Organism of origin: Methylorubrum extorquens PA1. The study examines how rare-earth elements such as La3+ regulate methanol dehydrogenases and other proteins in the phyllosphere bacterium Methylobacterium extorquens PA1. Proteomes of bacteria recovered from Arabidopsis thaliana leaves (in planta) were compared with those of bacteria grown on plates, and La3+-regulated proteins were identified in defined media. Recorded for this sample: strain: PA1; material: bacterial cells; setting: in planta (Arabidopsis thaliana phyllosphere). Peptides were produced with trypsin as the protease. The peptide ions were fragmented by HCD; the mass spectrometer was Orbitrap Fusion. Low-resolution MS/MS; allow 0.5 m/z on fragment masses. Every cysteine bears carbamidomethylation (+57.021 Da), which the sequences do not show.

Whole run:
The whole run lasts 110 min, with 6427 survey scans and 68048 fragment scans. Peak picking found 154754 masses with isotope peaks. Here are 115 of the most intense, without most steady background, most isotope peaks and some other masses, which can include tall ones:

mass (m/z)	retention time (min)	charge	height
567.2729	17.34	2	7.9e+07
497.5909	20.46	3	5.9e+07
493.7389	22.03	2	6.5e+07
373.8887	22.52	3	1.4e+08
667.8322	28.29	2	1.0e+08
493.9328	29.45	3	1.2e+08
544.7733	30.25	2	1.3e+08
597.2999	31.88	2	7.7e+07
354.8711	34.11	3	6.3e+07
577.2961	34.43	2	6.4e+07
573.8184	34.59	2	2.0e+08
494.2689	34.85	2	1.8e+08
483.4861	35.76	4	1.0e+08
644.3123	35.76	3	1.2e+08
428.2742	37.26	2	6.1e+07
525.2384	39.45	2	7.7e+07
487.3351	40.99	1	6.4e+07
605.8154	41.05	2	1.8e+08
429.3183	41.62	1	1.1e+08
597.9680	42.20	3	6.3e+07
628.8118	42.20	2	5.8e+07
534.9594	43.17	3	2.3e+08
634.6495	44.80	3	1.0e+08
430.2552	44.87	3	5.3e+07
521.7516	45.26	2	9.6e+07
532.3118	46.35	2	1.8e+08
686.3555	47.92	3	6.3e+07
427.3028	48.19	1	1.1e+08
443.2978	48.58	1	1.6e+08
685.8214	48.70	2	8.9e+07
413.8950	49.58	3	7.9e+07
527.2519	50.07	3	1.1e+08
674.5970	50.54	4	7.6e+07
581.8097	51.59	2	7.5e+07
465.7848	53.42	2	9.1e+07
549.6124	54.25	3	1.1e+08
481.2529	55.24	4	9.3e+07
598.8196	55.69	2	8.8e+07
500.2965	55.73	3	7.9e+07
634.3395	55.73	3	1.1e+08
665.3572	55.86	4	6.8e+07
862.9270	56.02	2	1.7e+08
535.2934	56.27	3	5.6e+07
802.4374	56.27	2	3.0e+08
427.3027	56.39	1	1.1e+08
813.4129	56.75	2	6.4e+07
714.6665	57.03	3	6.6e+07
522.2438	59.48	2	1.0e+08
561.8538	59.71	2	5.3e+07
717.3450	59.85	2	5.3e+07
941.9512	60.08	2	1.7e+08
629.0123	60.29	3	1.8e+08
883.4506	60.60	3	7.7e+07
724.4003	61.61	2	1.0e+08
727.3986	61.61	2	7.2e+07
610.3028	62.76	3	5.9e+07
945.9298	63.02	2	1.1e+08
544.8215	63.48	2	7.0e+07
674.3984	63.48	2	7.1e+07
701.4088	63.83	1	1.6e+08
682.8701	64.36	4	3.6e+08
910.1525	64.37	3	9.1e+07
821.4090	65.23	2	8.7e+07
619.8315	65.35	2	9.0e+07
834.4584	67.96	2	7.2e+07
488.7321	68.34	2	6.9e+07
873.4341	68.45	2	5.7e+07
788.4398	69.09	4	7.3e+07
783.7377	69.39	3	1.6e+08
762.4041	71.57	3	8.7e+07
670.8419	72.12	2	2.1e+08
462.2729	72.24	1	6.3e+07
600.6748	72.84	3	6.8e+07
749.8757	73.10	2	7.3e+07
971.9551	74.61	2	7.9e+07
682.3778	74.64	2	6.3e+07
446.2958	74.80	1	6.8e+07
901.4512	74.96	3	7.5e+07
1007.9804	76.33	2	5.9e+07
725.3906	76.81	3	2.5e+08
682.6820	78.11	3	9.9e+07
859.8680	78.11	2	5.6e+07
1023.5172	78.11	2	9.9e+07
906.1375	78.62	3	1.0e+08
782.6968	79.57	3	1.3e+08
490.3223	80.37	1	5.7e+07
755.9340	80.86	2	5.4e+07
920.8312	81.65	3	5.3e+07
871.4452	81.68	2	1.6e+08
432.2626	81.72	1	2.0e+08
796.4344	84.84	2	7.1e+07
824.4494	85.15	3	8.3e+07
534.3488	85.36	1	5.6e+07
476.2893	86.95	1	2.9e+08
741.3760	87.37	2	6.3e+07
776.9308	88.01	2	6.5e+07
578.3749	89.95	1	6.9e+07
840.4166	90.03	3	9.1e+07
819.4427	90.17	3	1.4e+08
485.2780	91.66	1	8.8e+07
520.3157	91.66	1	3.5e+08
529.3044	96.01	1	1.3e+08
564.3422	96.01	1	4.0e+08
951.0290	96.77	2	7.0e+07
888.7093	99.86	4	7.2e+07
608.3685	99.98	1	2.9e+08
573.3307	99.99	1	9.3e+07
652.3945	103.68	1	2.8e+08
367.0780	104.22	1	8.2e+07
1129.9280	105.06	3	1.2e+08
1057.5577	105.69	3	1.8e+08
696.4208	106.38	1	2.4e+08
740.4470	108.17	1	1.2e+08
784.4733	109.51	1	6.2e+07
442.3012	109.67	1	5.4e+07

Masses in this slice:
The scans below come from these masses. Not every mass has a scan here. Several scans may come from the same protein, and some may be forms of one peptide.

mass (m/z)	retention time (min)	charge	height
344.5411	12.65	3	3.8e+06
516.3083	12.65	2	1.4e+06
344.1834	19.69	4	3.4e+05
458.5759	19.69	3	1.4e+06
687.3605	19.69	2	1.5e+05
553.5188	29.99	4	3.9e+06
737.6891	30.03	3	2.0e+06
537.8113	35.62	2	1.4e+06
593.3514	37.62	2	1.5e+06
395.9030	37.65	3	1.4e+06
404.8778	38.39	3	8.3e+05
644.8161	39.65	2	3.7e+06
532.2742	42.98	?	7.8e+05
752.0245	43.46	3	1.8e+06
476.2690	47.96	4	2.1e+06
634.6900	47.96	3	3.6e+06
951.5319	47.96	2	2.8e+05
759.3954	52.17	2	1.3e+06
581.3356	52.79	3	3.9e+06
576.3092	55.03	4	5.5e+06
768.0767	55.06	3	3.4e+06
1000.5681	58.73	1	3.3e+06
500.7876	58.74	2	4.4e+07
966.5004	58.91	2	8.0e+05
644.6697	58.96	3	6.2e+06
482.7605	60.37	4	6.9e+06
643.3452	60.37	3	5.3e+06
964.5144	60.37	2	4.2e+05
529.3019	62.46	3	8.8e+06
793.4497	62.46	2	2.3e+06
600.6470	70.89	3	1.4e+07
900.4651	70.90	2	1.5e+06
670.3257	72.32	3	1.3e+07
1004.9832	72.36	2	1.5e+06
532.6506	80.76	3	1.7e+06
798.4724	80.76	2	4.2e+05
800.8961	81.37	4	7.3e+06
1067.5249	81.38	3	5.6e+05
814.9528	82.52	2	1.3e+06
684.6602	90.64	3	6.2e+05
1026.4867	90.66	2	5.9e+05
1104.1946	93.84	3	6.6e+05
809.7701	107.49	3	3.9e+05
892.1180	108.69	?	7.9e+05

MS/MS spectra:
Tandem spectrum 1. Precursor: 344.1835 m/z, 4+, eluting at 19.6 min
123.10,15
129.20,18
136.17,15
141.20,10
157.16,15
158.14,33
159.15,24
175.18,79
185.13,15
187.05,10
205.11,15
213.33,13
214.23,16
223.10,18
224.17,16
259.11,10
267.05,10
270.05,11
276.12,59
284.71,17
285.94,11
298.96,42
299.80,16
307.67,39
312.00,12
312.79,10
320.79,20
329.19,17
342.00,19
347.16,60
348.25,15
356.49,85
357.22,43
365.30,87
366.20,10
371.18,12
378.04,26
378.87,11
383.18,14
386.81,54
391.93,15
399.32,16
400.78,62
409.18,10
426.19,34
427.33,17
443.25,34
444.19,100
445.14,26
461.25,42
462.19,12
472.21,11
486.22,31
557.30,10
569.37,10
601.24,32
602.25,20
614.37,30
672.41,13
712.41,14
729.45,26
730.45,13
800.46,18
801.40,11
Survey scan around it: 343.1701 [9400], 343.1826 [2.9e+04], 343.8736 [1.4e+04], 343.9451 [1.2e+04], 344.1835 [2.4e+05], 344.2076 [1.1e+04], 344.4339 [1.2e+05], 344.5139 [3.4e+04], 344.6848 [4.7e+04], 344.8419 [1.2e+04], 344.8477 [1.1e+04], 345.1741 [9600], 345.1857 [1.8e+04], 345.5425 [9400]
Candidates, best first:
1) KDRVDDALNATR - 0.99
From: Chaperonin GroEL (groEL, A0A1S1NYT7, Methylorubrum extorquens)
Fragment ions: 175.18 is y1; 276.12 is y2; 347.16 is y3; 461.25 is y4; 614.37 is b5; 307.67 is b5(2+); 729.45 is b6; 365.30 is b6(2+); 800.46 is b7; 400.78 is b7(2+); 157.16 is y1-18; 329.19 is y3-18; 383.18 is b3-17; 462.19 is y4 iso1; 730.45 is b6 iso1; 801.40 is b7 iso1

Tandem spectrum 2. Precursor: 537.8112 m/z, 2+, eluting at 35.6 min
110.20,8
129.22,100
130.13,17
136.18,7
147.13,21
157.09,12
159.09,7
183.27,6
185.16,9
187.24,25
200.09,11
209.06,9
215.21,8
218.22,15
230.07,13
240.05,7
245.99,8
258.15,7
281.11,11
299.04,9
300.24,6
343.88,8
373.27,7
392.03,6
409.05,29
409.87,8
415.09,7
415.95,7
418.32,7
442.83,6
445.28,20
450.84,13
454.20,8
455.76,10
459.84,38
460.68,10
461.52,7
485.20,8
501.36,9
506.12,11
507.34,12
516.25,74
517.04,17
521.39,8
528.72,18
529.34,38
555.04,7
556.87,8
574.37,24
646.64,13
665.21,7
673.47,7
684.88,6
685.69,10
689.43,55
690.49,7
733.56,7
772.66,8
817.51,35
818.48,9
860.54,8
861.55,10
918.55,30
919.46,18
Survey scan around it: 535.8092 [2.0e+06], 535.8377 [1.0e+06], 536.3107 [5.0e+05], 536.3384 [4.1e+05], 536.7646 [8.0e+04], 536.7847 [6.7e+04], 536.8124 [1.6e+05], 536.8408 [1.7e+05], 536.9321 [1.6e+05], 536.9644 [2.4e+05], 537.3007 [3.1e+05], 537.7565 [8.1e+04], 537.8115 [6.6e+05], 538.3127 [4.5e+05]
Candidates, best first:
1) [+43.0058]-ITKDGVTVAK - 0.85
From: Chaperonin GroEL (groEL, A0A1S1NYT7, Methylorubrum extorquens)
Fragment ions: 147.13 is y1; 218.22 is y2; 418.32 is y4; 574.37 is y6; 689.43 is y7; 817.51 is y8; 918.55 is y9; 459.84 is y9(2+); 157.09 is b1; 258.15 is b2; 501.36 is b4; 200.09 is y2-18; 240.05 is b2-18; 129.22 is a1; 528.72 is parent-18(2+); 690.49 is y7 iso1; 818.48 is y8 iso1; 919.46 is y9 iso1

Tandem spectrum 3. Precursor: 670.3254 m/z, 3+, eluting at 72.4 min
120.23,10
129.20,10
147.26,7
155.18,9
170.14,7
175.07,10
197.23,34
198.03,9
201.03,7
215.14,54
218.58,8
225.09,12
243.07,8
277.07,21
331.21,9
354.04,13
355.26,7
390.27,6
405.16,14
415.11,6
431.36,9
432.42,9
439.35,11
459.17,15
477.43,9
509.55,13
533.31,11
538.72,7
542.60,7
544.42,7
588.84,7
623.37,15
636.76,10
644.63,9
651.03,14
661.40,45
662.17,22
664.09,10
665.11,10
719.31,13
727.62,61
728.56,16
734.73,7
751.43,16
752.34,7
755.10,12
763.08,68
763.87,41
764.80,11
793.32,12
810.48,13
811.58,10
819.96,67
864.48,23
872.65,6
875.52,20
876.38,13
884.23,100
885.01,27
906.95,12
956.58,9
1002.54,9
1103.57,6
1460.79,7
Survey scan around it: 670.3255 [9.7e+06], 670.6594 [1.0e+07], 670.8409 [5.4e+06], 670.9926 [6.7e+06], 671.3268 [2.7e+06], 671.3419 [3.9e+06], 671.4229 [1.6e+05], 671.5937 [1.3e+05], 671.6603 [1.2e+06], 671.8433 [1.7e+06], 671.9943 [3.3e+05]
Candidates, best first:
1) EIELADRFENMGAQMVR - 0.99
From: Chaperonin GroEL (groEL, A0A1S1NYT7, Methylorubrum extorquens)
Fragment ions: 175.07 is y1; 405.16 is y3; 533.31 is y4; 661.40 is y6; 331.21 is y6(2+); 727.62 is y12(2+); 763.08 is y13(2+); 884.23 is y15(2+); 243.07 is b2; 1103.57 is b9; 225.09 is b2-18; 354.04 is b3-18; 956.58 is b8-18; 215.14 is a2; 810.48 is b7-17 or y14-18(2+); 120.23 is F immonium

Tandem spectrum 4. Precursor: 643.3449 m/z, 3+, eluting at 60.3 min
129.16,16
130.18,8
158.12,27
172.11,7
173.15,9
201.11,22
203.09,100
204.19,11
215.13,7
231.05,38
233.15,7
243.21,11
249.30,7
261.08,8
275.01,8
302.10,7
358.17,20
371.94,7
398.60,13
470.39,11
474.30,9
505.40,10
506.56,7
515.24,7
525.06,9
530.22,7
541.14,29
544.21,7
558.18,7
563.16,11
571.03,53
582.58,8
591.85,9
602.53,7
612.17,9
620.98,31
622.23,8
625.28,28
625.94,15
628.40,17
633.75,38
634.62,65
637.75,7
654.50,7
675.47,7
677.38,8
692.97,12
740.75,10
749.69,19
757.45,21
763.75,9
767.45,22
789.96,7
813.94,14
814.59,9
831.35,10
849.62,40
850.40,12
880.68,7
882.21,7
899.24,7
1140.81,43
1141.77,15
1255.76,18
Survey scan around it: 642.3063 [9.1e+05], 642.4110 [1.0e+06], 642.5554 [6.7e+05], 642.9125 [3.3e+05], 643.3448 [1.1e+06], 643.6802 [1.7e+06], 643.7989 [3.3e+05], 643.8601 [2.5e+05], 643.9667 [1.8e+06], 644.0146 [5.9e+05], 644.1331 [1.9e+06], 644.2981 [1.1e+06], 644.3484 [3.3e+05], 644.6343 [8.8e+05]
Candidates, best first:
1) MVAELEDPYILIHEKK - 0.99
From: Chaperonin GroEL (groEL, A0A1S1NYT7, Methylorubrum extorquens)
Fragment ions: 275.01 is y2; 541.14 is y4; 654.50 is y5; 767.45 is y6; 880.68 is y7; 1140.81 is y9; 571.03 is y9(2+); 1255.76 is y10; 628.40 is y10(2+); 692.97 is y11(2+); 749.69 is y12(2+); 813.94 is y13(2+); 849.62 is y14(2+); 899.24 is y15(2+); 231.05 is b2; 302.10 is b3; 544.21 is b5; 525.06 is b9(2+); 129.16 is y1-18; 203.09 is a2; 1141.77 is y9 iso1

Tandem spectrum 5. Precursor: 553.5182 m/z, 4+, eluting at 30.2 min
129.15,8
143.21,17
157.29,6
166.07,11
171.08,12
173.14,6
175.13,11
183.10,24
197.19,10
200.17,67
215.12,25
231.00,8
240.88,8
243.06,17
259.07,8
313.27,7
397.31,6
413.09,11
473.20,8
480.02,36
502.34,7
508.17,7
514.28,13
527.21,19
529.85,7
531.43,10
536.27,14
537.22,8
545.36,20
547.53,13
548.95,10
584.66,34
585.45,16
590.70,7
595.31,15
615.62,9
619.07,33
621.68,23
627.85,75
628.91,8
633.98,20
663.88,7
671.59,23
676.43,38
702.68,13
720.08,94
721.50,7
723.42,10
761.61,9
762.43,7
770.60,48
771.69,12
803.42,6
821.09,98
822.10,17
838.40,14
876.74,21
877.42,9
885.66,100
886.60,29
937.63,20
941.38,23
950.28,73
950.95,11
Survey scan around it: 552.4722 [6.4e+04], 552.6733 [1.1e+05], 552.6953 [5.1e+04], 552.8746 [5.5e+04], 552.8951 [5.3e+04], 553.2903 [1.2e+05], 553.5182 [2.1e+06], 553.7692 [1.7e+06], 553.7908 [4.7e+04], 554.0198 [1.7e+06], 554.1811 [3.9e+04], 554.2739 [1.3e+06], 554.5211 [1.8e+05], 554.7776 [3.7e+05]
Candidates, best first:
1) AQIEETTSDYDREKLQER - 0.99
From: Chaperonin GroEL (groEL, A0A1S1NYT7, Methylorubrum extorquens)
Fragment ions: 175.13 is y1; 545.36 is y4; 480.02 is y7(2+); 619.07 is y9(2+); 413.09 is y9(3+); 676.43 is y10(2+); 720.08 is y11(2+); 770.60 is y12(2+); 821.09 is y13(2+); 885.66 is y14(2+); 590.70 is y14(3+); 950.28 is y15(2+); 671.59 is y16(3+); 200.17 is b2; 313.27 is b3; 527.21 is y4-18; 183.10 is b2-17

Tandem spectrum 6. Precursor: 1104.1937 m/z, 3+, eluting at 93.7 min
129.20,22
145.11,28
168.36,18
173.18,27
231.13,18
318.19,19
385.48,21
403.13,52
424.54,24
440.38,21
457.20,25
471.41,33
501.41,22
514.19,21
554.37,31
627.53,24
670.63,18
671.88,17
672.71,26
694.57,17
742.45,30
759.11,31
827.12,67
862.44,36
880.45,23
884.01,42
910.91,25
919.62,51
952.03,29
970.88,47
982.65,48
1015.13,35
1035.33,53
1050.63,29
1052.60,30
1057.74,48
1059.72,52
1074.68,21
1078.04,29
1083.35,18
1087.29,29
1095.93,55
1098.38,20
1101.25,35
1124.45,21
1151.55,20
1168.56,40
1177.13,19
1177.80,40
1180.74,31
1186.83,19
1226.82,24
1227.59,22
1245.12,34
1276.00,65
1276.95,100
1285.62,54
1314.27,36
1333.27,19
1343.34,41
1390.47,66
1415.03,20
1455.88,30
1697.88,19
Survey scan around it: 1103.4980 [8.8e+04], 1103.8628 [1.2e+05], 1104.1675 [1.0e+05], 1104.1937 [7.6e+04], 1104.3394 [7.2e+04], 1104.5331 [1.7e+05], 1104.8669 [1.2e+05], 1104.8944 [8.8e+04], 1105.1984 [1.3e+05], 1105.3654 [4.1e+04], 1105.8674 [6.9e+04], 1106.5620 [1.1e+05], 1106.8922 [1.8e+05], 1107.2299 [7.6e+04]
Candidates, best first:
1) TAETELDVVEGMQFDRGYLSPYFVTNAEK with an M+1 precursor - 0.60
From: Chaperonin GroEL (groEL, A0A1S1NYT7, Methylorubrum extorquens), if the peptide is right
Fragment ions: 231.13 is y4(2+); 880.45 is y15(2+); 1083.35 is y18(2+); 1276.00 is y22(2+); 1333.27 is y23(2+); 173.18 is b2; 403.13 is b4; 1087.29 is b10; 1078.04 is b19(2+); 129.20 is y1-18; 1050.63 is y9-18; 1074.68 is y18-18(2+); 514.19 is b5-18; 742.45 is b7-18; 145.11 is a2

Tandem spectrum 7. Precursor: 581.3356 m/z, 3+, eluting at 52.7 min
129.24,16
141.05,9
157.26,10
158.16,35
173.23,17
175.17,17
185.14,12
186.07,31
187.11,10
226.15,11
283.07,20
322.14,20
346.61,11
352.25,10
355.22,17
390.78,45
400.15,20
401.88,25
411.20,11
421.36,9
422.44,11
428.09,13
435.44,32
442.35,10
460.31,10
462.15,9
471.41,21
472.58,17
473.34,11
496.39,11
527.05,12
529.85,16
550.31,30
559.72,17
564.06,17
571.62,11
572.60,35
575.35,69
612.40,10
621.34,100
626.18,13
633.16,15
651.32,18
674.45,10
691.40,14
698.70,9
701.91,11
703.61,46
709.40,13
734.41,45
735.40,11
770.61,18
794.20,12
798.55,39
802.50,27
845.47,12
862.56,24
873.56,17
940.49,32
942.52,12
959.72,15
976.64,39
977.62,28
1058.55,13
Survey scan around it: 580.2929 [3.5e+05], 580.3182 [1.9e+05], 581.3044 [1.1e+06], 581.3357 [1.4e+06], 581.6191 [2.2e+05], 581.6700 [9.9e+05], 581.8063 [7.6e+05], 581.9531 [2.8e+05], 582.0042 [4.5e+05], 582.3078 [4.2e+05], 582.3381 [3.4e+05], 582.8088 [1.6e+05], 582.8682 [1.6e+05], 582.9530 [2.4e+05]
Candidates, best first:
1) RGIDLATAAAVKDITAR - 0.99
From: Chaperonin GroEL (groEL, A0A1S1NYT7, Methylorubrum extorquens)
Fragment ions: 175.17 is y1; 460.31 is y4; 575.35 is y5; 703.61 is y6; 352.25 is y6(2+); 802.50 is y7; 401.88 is y7(2+); 873.56 is y8; 798.55 is b8; 435.44 is b9(2+); 940.49 is b10; 698.70 is b14(2+); 158.16 is y1-17; 709.40 is b7-18; 129.24 is a1; 186.07 is a2; 390.78 is b8-18(2+) or y12-18(3+); 442.35 is b4 or y4-18

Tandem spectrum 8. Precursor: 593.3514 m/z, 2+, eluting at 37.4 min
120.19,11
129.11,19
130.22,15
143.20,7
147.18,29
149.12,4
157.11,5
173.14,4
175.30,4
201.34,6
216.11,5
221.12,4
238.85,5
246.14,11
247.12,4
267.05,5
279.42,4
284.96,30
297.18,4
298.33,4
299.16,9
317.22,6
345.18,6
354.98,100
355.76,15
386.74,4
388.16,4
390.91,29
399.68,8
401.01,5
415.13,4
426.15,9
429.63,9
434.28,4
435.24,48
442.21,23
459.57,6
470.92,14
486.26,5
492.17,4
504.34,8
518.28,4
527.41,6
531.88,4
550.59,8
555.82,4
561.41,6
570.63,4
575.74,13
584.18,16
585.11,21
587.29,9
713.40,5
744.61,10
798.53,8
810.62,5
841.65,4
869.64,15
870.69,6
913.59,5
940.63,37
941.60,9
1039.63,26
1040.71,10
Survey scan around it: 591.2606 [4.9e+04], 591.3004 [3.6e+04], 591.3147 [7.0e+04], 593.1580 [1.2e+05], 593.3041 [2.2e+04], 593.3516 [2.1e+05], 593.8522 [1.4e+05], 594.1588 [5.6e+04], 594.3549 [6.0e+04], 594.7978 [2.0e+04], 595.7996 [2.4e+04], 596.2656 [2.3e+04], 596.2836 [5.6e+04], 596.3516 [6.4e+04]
Against scan 7, this peptide measures about 556.30 Da lighter. Shared peaks include scan 7's b8, b9(2+) and b10. Moved by the same mass: scan 7's y6 to 147.18 (y1 here), y7 to 246.14 (y2 here), y8 to 317.22 (y3 here).
Candidates, best first:
1) RGIDLATAAAVK - 0.99
From: Chaperonin GroEL (groEL, A0A1S1NYT7, Methylorubrum extorquens)
Fragment ions: 147.18 is y1; 246.14 is y2; 317.22 is y3; 388.16 is y4; 744.61 is y8; 442.21 is b4; 798.53 is b8; 869.64 is b9; 435.24 is b9(2+); 940.63 is b10; 470.92 is b10(2+); 1039.63 is b11; 527.41 is a5; 129.11 is a1 or y1-18; 299.16 is a3 or y3-18; 584.18 is parent-18(2+); 870.69 is b9 iso1; 941.60 is b10 iso1; 1040.71 is b11 iso1

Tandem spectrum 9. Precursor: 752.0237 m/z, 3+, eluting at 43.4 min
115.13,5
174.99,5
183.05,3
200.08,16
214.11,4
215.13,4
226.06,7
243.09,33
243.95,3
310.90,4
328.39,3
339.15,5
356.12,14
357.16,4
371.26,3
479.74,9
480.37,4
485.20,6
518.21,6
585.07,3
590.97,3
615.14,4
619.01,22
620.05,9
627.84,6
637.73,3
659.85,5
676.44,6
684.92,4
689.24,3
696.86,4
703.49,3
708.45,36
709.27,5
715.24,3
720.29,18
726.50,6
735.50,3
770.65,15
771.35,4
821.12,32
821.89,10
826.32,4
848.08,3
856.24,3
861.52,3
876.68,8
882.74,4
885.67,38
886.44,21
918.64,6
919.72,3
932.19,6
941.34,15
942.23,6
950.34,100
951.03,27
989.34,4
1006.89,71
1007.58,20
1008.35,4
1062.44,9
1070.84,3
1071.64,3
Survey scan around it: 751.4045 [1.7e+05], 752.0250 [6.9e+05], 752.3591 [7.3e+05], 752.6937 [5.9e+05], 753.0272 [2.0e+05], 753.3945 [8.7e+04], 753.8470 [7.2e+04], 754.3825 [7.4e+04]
Compared with scan 5, the neutral mass is about 43.01 Da heavier. Recurring here: scan 5's y7(2+), y9(2+), y10(2+), y11(2+), y12(2+), y13(2+), y14(2+) and y15(2+). Moved by the same mass: that scan's b2 to 243.09, b3 to 356.12.
Candidates, best first:
1) [+43.0058]-AQIEETTSDYDREKLQER - 0.80
From: Chaperonin GroEL (groEL, A0A1S1NYT7, Methylorubrum extorquens), if the peptide is right
Fragment ions: 174.99 is y1; 479.74 is y7(2+); 619.01 is y9(2+); 676.44 is y10(2+); 720.29 is y11(2+); 770.65 is y12(2+); 821.12 is y13(2+); 885.67 is y14(2+); 950.34 is y15(2+); 1006.89 is y16(2+); 115.13 is b1; 243.09 is b2; 356.12 is b3; 485.20 is b4; 715.24 is b6; 226.06 is b2-17; 339.15 is b3-17; 357.16 is b3 iso1

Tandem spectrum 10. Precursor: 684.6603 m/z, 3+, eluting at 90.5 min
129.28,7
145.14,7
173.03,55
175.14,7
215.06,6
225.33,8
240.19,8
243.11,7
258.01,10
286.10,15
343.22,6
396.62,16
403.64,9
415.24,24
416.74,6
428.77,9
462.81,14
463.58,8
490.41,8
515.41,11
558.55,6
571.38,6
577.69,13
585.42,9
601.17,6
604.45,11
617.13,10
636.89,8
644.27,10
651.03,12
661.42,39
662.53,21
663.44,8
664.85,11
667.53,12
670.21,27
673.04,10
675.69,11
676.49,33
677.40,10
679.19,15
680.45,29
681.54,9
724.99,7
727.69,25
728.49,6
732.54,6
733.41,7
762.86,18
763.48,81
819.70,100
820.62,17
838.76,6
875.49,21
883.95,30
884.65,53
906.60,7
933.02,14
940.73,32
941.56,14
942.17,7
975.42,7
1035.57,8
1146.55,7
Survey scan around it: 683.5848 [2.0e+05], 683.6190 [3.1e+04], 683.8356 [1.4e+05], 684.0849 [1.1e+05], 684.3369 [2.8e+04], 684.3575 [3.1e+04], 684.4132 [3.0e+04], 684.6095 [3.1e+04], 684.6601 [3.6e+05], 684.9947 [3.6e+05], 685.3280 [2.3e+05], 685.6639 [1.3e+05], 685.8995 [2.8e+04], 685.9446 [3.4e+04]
Against scan 3, the neutral mass is about 43.00 Da heavier. Shared peaks include that scan's y1, y6, y12(2+), y13(2+) and y15(2+). Moved by the same mass: scan 3's b2 to 286.10, b9 to 1146.55.
Candidates, best first:
1) [+43.0058]-EIELADRFENMGAQMVR - 0.90
From: Chaperonin GroEL (groEL, A0A1S1NYT7, Methylorubrum extorquens)
Fragment ions: 175.14 is y1; 604.45 is y5; 661.42 is y6; 396.62 is y7(2+); 906.60 is y8; 1035.57 is y9; 670.21 is y11(2+); 727.69 is y12(2+); 762.86 is y13(2+); 819.70 is y14(2+); 883.95 is y15(2+); 940.73 is y16(2+); 173.03 is b1; 286.10 is b2; 415.24 is b3; 1146.55 is b9; 724.99 is b12(2+); 515.41 is y4-18; 644.27 is y6-17; 145.14 is a1; 258.01 is a2; 571.38 is a5; 662.53 is y6 iso1

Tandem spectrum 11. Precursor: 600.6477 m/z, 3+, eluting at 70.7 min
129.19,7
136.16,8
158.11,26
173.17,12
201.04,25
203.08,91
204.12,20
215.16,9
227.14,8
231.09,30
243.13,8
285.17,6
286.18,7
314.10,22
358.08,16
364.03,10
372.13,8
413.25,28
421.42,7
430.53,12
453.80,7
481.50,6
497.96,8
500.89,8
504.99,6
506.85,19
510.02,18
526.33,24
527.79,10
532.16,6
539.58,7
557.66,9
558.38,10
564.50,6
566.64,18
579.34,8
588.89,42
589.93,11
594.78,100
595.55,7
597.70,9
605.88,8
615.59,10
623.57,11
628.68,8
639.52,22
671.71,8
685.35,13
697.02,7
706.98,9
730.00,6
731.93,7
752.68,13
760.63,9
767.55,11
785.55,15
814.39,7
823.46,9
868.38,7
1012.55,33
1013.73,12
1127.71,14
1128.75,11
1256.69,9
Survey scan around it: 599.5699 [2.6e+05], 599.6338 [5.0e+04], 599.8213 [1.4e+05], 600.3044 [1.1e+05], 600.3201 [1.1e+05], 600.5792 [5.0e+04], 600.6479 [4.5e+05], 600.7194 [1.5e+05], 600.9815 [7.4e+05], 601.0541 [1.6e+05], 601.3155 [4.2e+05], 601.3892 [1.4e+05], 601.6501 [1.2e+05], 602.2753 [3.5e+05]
Compared with scan 4, this peptide measures about 128.09 Da lighter. Recurring here: that scan's b2. Moved by the same mass: scan 4's y4 to 413.25 (y3 here), y5 to 526.33 (y4 here), y6 to 639.52 (y5 here), y7 to 752.68 (y6 here), y9 to 1012.55 (y8 here).
Candidates, best first:
1) MVAELEDPYILIHEK - 0.99
From: Chaperonin GroEL (groEL, A0A1S1NYT7, Methylorubrum extorquens)
Fragment ions: 413.25 is y3; 526.33 is y4; 639.52 is y5; 752.68 is y6; 1012.55 is y8; 506.85 is y8(2+); 1127.71 is y9; 564.50 is y9(2+); 1256.69 is y10; 785.55 is y13(2+); 231.09 is b2; 129.19 is y1-18; 497.96 is y8-18(2+); 203.08 is a2; 628.68 is y10(2+) or b11-18(2+); 685.35 is y11(2+) or b12-18(2+); 594.78 is parent-18(3+); 136.16 is Y immonium; 1013.73 is y8 iso1; 1128.75 is y9 iso1

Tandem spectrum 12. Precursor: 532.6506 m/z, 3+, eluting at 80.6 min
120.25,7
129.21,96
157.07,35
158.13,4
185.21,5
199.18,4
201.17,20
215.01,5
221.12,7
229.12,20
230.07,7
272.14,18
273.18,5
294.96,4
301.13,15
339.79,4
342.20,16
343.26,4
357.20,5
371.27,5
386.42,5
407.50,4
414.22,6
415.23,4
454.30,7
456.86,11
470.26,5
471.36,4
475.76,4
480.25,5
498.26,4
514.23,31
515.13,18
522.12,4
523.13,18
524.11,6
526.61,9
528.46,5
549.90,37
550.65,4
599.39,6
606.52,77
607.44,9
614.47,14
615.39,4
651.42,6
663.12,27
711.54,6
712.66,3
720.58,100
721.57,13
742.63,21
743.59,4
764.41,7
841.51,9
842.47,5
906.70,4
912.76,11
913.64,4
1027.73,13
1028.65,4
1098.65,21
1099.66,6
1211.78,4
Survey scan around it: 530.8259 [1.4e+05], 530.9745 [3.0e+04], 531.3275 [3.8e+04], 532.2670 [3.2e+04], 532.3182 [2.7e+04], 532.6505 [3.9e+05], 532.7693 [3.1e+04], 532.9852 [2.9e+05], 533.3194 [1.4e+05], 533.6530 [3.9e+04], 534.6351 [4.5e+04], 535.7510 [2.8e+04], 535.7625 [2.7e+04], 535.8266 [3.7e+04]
Candidates, best first:
1) GVDILADAVKVTLGPK - 0.99
From: Chaperonin GroEL (groEL, A0A1S1NYT7, Methylorubrum extorquens)
Fragment ions: 301.13 is y3; 414.22 is y4; 614.47 is y6; 742.63 is y7; 841.51 is y8; 912.76 is y9; 456.86 is y9(2+); 1027.73 is y10; 514.23 is y10(2+); 1098.65 is y11; 549.90 is y11(2+); 1211.78 is y12; 606.52 is y12(2+); 663.12 is y13(2+); 720.58 is y14(2+); 157.07 is b2; 272.14 is b3; 480.25 is b5-18; 129.21 is a2 or y1-18; 526.61 is parent-18(3+); 615.39 is y6 iso1; 743.59 is y7 iso1; 842.47 is y8 iso1; 913.64 is y9 iso1; 1028.65 is y10 iso1; 1099.66 is y11 iso1

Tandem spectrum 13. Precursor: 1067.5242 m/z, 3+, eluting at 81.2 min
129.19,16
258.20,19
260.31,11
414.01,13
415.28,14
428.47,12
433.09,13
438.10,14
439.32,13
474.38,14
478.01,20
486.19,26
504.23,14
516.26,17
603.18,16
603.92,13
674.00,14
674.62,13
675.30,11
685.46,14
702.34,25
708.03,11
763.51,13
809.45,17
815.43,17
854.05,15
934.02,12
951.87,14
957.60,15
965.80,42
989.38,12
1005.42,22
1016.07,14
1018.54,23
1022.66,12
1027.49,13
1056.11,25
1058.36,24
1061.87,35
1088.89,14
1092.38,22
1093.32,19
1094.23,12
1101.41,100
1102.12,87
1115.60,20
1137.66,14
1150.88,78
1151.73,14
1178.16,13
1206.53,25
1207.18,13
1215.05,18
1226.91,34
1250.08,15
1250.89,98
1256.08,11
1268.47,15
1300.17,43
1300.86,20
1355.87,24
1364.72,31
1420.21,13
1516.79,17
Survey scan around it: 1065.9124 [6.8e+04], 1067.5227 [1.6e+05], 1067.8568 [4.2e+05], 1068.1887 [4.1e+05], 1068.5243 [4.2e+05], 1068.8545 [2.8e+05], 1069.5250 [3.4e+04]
Candidates, best first:
1) VASSEEVAQVGTISANGDKEIGEMIAHAMQK - 0.90
From: Chaperonin GroEL (groEL, A0A1S1NYT7, Methylorubrum extorquens)
Fragment ions: 685.46 is y6; 1058.36 is y9; 1115.60 is y10; 965.80 is y18(2+); 1101.41 is y21(2+); 1150.88 is y22(2+); 1215.05 is y23(2+); 258.20 is b3; 474.38 is b5; 603.18 is b6; 702.34 is b7; 763.51 is b16-18(2+); 1061.87 is parent-18(3+)

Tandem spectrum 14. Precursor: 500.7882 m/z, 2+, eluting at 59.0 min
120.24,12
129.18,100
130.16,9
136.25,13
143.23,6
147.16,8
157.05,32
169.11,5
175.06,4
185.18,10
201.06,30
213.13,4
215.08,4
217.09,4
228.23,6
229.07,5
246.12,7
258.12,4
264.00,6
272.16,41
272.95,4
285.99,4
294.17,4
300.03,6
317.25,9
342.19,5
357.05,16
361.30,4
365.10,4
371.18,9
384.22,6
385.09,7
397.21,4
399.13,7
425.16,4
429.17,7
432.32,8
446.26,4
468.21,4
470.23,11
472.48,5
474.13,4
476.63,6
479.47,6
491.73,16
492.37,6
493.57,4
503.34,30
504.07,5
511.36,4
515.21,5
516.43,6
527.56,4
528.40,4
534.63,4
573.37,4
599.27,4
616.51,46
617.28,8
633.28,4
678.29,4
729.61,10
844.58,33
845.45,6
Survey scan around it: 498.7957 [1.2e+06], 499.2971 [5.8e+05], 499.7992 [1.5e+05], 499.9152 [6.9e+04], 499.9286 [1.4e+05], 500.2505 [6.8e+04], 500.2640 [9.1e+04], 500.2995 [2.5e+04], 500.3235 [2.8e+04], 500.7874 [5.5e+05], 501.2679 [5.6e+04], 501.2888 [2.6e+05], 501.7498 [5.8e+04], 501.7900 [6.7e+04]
Compared with scan 12, the neutral mass is about 595.37 Da lighter. Shared peaks include scan 12's b2 and b3. Shifted by that mass: that scan's y7 to 147.16 (y1 here), y8 to 246.12 (y2 here), y9 to 317.25 (y3 here), y10 to 432.32 (y4 here), y11 to 503.34 (y5 here).
Candidates, best first:
1) GVDILADAVK - 0.99
From: Chaperonin GroEL (groEL, A0A1S1NYT7, Methylorubrum extorquens)
Fragment ions: 147.16 is y1; 246.12 is y2; 317.25 is y3; 432.32 is y4; 503.34 is y5; 616.51 is y6; 729.61 is y7; 844.58 is y8; 157.05 is b2; 272.16 is b3; 228.23 is y2-18; 129.18 is a2; 491.73 is parent-18(2+); 845.45 is y8 iso1

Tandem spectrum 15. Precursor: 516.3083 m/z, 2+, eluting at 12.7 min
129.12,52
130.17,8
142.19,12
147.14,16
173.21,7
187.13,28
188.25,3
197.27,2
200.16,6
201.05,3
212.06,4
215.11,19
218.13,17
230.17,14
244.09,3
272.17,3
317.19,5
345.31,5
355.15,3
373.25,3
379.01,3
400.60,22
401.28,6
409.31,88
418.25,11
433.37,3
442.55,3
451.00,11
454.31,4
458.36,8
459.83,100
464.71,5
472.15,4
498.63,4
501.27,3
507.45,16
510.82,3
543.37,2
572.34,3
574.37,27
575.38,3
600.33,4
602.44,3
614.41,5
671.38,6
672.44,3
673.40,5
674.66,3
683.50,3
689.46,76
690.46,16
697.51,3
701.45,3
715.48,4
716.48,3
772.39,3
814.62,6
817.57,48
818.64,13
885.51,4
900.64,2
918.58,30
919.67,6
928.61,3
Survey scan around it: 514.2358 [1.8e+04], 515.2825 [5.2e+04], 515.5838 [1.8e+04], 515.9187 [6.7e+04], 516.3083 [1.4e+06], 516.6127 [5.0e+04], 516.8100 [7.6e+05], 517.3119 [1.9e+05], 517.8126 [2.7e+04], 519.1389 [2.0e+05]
Compared with scan 2, the neutral mass is about 43.01 Da lighter. The peaks in common include scan 2's y1, y2, y4, y6, y7, y8, y9 and y9(2+). Shifted by that mass: scan 2's b2 to 215.11, b4 to 458.36.
Candidates, best first:
1) ITKDGVTVAK - 0.99
From: Chaperonin GroEL (groEL, A0A1S1NYT7, Methylorubrum extorquens)
Fragment ions: 147.14 is y1; 218.13 is y2; 317.19 is y3; 418.25 is y4; 574.37 is y6; 689.46 is y7; 817.57 is y8; 409.31 is y8(2+); 918.58 is y9; 459.83 is y9(2+); 215.11 is b2; 458.36 is b4; 614.41 is b6; 715.48 is b7; 814.62 is b8; 885.51 is b9; 129.12 is y1-18; 200.16 is y2-18; 401.28 is y4-17; 671.38 is y7-18; 451.00 is y9-18(2+); 197.27 is b2-18; 697.51 is b7-18; 187.13 is a2; 507.45 is parent-18(2+); 575.38 is y6 iso1; 690.46 is y7 iso1; 818.64 is y8 iso1; 919.67 is y9 iso1

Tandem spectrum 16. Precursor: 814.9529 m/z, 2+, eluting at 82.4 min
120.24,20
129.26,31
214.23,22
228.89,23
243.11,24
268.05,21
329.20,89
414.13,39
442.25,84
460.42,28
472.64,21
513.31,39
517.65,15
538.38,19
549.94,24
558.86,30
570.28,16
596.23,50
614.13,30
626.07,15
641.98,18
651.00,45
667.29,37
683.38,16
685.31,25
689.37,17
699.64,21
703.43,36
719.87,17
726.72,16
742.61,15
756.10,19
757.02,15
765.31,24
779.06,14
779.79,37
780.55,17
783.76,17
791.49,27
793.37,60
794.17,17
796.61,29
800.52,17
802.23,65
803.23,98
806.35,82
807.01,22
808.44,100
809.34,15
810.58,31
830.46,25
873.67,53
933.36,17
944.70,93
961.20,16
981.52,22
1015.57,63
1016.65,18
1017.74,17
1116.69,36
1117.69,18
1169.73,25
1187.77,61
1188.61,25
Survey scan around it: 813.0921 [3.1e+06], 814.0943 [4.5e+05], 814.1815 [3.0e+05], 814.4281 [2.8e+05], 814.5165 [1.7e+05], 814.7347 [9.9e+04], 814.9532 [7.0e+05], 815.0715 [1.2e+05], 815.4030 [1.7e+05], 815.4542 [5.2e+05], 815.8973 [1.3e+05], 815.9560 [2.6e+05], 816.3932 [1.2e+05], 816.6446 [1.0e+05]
Relative to scan 7, this peptide measures about 113.09 Da lighter. Recurring here: scan 7's y4, y6, y7 and y8. Moved by the same mass: scan 7's b8 to 685.31 (b7 here).
Candidates, best first:
1) [+43.0058]-GIDLATAAAVKDITAR - 0.80
From: Chaperonin GroEL (groEL, A0A1S1NYT7, Methylorubrum extorquens), if the peptide is right
Fragment ions: 460.42 is y4; 703.43 is y6; 802.23 is y7; 873.67 is y8; 944.70 is y9; 1015.57 is y10; 1116.69 is y11; 558.86 is y11(2+); 1187.77 is y12; 651.00 is y13(2+); 765.31 is y15(2+); 214.23 is b2; 329.20 is b3; 442.25 is b4; 513.31 is b5; 614.13 is b6; 685.31 is b7; 1169.73 is b12; 596.23 is b6-18; 667.29 is b7-18; 641.98 is b13(2+) or y13-18(2+); 806.35 is parent-18(2+); 1016.65 is y10 iso1; 1117.69 is y11 iso1; 1188.61 is y12 iso1

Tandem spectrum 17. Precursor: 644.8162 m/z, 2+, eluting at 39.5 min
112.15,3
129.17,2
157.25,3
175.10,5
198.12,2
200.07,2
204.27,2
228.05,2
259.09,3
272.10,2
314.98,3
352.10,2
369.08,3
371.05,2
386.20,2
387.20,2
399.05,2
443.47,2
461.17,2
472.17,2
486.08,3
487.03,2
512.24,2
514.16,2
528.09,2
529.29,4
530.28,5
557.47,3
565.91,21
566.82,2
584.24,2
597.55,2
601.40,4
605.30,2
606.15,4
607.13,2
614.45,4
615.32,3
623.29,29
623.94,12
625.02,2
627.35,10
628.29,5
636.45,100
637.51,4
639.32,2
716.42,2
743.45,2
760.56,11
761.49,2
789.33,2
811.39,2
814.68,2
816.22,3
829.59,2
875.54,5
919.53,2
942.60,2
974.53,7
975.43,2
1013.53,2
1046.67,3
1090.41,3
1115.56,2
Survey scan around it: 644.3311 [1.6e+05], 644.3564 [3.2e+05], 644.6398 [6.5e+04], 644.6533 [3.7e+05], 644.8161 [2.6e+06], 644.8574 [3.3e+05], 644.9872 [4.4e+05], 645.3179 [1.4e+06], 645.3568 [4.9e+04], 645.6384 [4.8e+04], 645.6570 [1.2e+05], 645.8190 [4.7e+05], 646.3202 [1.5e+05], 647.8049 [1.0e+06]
Candidates, best first:
1) [+43.0058]-DRVDDALNATR - 0.80
From: Chaperonin GroEL (groEL, A0A1S1NYT7, Methylorubrum extorquens), if the peptide is right
Fragment ions: 175.10 is y1; 760.56 is y7; 875.54 is y8; 974.53 is y9; 565.91 is y10(2+); 529.29 is b4; 942.60 is b8; 157.25 is y1-18; 259.09 is y2-17; 743.45 is y7-17; 512.24 is b4-17; 811.39 is b7-17; 627.35 is b5-17 or y6-18; 761.49 is y7 iso1; 975.43 is y9 iso1

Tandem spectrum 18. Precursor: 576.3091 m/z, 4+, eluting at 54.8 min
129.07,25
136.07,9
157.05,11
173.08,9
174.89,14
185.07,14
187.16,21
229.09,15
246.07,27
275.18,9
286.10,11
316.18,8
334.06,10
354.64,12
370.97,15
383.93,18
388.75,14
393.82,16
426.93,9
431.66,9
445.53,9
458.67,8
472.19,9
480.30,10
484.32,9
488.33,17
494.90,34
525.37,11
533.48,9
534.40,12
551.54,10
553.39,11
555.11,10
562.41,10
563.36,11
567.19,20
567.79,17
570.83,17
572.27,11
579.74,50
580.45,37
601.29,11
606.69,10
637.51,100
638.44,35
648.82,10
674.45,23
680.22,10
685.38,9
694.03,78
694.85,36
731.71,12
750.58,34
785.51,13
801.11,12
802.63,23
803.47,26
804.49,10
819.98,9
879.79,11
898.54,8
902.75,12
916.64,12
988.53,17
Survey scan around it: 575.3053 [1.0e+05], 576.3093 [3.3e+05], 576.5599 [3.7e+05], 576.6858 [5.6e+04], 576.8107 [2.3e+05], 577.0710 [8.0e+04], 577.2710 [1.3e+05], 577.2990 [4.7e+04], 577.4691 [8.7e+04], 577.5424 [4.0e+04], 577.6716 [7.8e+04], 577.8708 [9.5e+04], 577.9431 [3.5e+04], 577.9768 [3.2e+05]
Candidates, best first:
1) IEKETTTIIDGLGEKADIEAR - 0.99
From: Chaperonin GroEL (groEL, A0A1S1NYT7, Methylorubrum extorquens)
Fragment ions: 246.07 is y2; 488.33 is y4; 674.45 is y6; 802.63 is y7; 988.53 is y9; 551.54 is y10(2+); 579.74 is y11(2+); 637.51 is y12(2+); 694.03 is y13(2+); 750.58 is y14(2+); 801.11 is y15(2+); 803.47 is b7; 916.64 is b8; 898.54 is b8-18; 494.90 is y9(2+) or y14-18(3+); 601.29 is b5 or b11(2+); 785.51 is b7-18 or y7-17; 804.49 is b7 iso1

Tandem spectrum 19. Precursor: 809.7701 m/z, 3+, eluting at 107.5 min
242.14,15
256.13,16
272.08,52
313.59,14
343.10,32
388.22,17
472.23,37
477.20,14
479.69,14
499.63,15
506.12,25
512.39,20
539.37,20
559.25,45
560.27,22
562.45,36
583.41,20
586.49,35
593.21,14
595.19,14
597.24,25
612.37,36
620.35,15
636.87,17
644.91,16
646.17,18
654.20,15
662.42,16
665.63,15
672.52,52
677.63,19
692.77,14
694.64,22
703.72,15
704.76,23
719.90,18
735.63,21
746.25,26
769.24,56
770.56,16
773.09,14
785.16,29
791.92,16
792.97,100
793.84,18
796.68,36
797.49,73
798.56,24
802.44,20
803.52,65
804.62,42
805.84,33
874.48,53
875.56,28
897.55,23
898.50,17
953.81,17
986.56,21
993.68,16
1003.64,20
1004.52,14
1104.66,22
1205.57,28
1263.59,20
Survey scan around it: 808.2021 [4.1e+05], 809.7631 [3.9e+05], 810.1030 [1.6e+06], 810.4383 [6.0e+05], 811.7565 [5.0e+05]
Candidates, best first:
1) AAIQGAASVAGLLVTTEAM[+15.9949]IAEAPR - 0.99
From: a variant or close relative of Chaperonin GroEL (groEL, A0A1S1NYT7, Methylorubrum extorquens)
Fragment ions: 272.08 is y2; 343.10 is y3; 472.23 is y4; 803.52 is y7; 874.48 is y8; 1003.64 is y9; 1104.66 is y10; 1205.57 is y11; 256.13 is b3; 512.39 is b6; 583.41 is b7; 769.24 is b9; 897.55 is b11; 506.12 is b12(2+); 562.45 is b13(2+); 662.42 is b15(2+); 804.62 is y7 iso1; 875.56 is y8 iso1; 1004.52 is y9 iso1

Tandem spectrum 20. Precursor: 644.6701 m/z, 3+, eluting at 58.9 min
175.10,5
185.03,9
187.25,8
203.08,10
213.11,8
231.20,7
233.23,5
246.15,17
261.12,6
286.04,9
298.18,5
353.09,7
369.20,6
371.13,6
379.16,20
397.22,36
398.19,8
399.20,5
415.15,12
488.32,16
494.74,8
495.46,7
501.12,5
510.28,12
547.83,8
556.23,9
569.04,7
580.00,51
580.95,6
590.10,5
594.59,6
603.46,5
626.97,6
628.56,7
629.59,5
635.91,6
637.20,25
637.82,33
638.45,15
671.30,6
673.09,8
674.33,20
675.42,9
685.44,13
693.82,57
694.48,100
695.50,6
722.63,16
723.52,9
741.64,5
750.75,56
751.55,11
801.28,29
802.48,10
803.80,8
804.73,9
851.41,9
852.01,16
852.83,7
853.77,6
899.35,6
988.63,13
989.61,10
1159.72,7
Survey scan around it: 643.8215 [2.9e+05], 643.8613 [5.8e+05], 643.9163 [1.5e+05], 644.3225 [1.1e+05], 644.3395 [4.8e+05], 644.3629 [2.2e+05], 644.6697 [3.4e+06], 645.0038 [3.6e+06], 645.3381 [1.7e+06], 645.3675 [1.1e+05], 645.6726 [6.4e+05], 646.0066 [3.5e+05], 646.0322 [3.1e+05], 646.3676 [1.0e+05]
Against scan 18, this peptide measures about 370.22 Da lighter. Recurring here: scan 18's y6, y7, y9, y11(2+), y12(2+), y13(2+), y14(2+) and y15(2+).
Candidates, best first:
1) ETTTIIDGLGEKADIEAR - 0.99
From: Chaperonin GroEL (groEL, A0A1S1NYT7, Methylorubrum extorquens)
Fragment ions: 175.10 is y1; 246.15 is y2; 488.32 is y4; 603.46 is y5; 674.33 is y6; 802.48 is y7; 988.63 is y9; 494.74 is y9(2+); 580.00 is y11(2+); 637.20 is y12(2+); 693.82 is y13(2+); 750.75 is y14(2+); 801.28 is y15(2+); 851.41 is y16(2+); 231.20 is b2; 213.11 is b2-18; 415.15 is b4-18; 203.08 is a2; 675.42 is y6 iso1; 989.61 is y9 iso1

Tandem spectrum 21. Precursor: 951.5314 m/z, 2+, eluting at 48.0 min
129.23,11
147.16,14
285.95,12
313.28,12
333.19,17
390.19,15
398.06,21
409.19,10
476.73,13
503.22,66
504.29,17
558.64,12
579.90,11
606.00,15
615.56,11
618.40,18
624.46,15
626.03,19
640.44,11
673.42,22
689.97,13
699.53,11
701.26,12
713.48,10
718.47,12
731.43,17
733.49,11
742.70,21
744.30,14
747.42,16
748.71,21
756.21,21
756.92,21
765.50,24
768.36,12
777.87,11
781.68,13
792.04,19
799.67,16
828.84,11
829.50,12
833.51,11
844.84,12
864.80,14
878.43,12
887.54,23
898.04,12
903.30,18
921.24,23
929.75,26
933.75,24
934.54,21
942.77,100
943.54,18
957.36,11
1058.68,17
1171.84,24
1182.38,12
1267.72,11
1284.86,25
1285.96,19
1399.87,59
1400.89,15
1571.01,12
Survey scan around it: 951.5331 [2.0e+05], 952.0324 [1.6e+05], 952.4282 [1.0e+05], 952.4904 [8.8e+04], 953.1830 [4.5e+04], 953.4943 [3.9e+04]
Candidates, best first:
1) VRIEKETTTIIDGLGEK - 0.98
From: Chaperonin GroEL (groEL, A0A1S1NYT7, Methylorubrum extorquens)
Fragment ions: 147.16 is y1; 333.19 is y3; 503.22 is y5; 618.40 is y6; 731.43 is y7; 1058.68 is b9; 1171.84 is b10; 1284.86 is b11; 1399.87 is b12; 129.23 is y1-18; 713.48 is y7-18; 1267.72 is b11-17; 942.77 is parent-18(2+); 504.29 is y5 iso1; 1285.96 is b11 iso1; 1400.89 is b12 iso1

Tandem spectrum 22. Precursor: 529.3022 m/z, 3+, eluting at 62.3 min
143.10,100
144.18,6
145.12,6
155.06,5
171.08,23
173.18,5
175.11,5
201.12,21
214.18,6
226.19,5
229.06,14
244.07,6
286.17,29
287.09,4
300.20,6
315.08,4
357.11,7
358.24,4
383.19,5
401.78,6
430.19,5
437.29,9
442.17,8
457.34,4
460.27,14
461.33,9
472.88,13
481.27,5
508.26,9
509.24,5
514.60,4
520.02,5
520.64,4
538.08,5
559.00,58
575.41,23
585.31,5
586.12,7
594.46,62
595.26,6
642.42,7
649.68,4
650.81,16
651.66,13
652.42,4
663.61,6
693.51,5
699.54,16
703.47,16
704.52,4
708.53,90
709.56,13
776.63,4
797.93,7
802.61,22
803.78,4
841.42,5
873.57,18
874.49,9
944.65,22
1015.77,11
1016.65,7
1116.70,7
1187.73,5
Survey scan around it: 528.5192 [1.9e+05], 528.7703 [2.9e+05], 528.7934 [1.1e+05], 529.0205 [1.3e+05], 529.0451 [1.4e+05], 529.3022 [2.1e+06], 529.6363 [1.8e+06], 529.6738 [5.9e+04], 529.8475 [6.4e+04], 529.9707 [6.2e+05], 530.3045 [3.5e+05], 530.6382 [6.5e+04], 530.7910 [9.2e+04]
Against scan 7, this peptide measures about 156.10 Da lighter. Recurring here: that scan's y1, y4, y5, y6, y7, y7(2+) and y8. Moved by the same mass: scan 7's b8 to 642.42 (b7 here).
Candidates, best first:
1) GIDLATAAAVKDITAR - 0.99
From: Chaperonin GroEL (groEL, A0A1S1NYT7, Methylorubrum extorquens)
Fragment ions: 175.11 is y1; 460.27 is y4; 575.41 is y5; 703.47 is y6; 802.61 is y7; 401.78 is y7(2+); 873.57 is y8; 437.29 is y8(2+); 944.65 is y9; 1015.77 is y10; 508.26 is y10(2+); 1116.70 is y11; 559.00 is y11(2+); 1187.73 is y12; 594.46 is y12(2+); 650.81 is y13(2+); 708.53 is y14(2+); 171.08 is b2; 286.17 is b3; 642.42 is b7; 442.17 is b10(2+); 699.54 is y14-18(2+); 143.10 is a2; 472.88 is y9(2+) or y14(3+); 704.52 is y6 iso1; 803.78 is y7 iso1; 874.49 is y8 iso1; 1016.65 is y10 iso1

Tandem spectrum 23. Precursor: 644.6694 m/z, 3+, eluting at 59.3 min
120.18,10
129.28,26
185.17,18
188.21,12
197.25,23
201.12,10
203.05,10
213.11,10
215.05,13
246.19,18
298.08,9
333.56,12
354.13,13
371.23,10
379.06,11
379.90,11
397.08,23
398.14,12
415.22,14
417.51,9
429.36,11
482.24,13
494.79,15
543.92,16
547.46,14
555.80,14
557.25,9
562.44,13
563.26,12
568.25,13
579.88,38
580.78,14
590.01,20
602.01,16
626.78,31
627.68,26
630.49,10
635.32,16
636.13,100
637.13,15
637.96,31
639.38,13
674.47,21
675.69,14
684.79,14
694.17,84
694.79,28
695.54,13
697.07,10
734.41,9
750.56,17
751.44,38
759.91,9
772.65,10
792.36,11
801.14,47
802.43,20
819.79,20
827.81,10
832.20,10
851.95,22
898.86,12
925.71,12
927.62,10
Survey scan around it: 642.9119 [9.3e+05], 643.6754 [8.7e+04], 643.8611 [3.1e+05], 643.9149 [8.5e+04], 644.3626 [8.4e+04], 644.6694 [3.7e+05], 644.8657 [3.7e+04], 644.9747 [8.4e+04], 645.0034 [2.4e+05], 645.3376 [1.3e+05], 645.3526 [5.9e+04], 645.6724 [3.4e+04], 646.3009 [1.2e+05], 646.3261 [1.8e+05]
The same precursor as scan 20 and at about the same time. Recurring here: that scan's y2, y6, y7, y9(2+), y11(2+), y13(2+), y14(2+) and y15(2+).
Candidates, best first:
1) ETTTIIDGLGEKADIEAR - 0.99
From: Chaperonin GroEL (groEL, A0A1S1NYT7, Methylorubrum extorquens)
Fragment ions: 246.19 is y2; 674.47 is y6; 802.43 is y7; 494.79 is y9(2+); 579.88 is y11(2+); 694.17 is y13(2+); 750.56 is y14(2+); 801.14 is y15(2+); 213.11 is b2-18; 415.22 is b4-18; 203.05 is a2

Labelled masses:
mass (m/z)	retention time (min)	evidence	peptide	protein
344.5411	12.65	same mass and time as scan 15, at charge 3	ITKDGVTVAK	groEL
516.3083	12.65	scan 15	ITKDGVTVAK	groEL
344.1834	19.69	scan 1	KDRVDDALNATR	groEL
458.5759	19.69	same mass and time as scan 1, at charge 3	KDRVDDALNATR	groEL
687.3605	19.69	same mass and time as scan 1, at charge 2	KDRVDDALNATR	groEL
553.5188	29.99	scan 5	AQIEETTSDYDREKLQER	groEL
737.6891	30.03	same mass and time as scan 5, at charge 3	AQIEETTSDYDREKLQER	groEL
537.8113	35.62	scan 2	[+43.0058]-ITKDGVTVAK	groEL
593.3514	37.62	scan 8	RGIDLATAAAVK	groEL
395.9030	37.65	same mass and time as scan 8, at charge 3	RGIDLATAAAVK	groEL
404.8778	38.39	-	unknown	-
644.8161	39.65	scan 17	[+43.0058]-DRVDDALNATR (uncertain)	groEL, if the peptide is right
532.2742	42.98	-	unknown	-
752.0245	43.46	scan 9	[+43.0058]-AQIEETTSDYDREKLQER (uncertain)	groEL, if the peptide is right
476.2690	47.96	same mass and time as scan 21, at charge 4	VRIEKETTTIIDGLGEK	groEL
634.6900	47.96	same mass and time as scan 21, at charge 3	VRIEKETTTIIDGLGEK	groEL
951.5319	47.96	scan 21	VRIEKETTTIIDGLGEK	groEL
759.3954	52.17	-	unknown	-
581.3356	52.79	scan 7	RGIDLATAAAVKDITAR	groEL
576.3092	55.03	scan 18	IEKETTTIIDGLGEKADIEAR	groEL
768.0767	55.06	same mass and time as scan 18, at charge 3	IEKETTTIIDGLGEKADIEAR	groEL
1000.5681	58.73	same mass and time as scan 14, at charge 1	GVDILADAVK	groEL
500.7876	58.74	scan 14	GVDILADAVK	groEL
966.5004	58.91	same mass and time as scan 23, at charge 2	ETTTIIDGLGEKADIEAR	groEL
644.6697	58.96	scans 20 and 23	ETTTIIDGLGEKADIEAR	groEL
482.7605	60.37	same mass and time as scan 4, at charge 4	MVAELEDPYILIHEKK	groEL
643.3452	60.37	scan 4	MVAELEDPYILIHEKK	groEL
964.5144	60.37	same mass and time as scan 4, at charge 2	MVAELEDPYILIHEKK	groEL
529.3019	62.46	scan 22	GIDLATAAAVKDITAR	groEL
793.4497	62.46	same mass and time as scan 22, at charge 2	GIDLATAAAVKDITAR	groEL
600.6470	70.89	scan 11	MVAELEDPYILIHEK	groEL
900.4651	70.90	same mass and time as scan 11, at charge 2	MVAELEDPYILIHEK	groEL
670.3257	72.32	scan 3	EIELADRFENMGAQMVR	groEL
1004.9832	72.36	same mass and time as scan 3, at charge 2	EIELADRFENMGAQMVR	groEL
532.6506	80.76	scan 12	GVDILADAVKVTLGPK	groEL
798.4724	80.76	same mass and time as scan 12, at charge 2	GVDILADAVKVTLGPK	groEL
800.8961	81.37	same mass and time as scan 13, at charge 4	VASSEEVAQVGTISANGDKEIGEMIAHAMQK	groEL
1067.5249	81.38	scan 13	VASSEEVAQVGTISANGDKEIGEMIAHAMQK	groEL
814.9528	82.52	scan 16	[+43.0058]-GIDLATAAAVKDITAR (uncertain)	groEL, if the peptide is right
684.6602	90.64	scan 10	[+43.0058]-EIELADRFENMGAQMVR	groEL
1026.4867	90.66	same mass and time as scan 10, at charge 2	[+43.0058]-EIELADRFENMGAQMVR	groEL
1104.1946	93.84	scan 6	TAETELDVVEGMQFDRGYLSPYFVTNAEK with an M+1 precursor (uncertain)	groEL, if the peptide is right
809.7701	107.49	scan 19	AAIQGAASVAGLLVTTEAM[+15.9949]IAEAPR	a variant or close relative of groEL
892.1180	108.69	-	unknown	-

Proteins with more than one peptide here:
- Scans 1, 2, 3, 4, 5, 7, 8, 10, 11, 12, 13, 14, 15, 18, 19, 20, 21, 22 and 23: 16 peptides of Chaperonin GroEL (groEL, A0A1S1NYT7, Methylorubrum extorquens) or of its close relatives. Scans 6, 9, 16 and 17 may belong here too.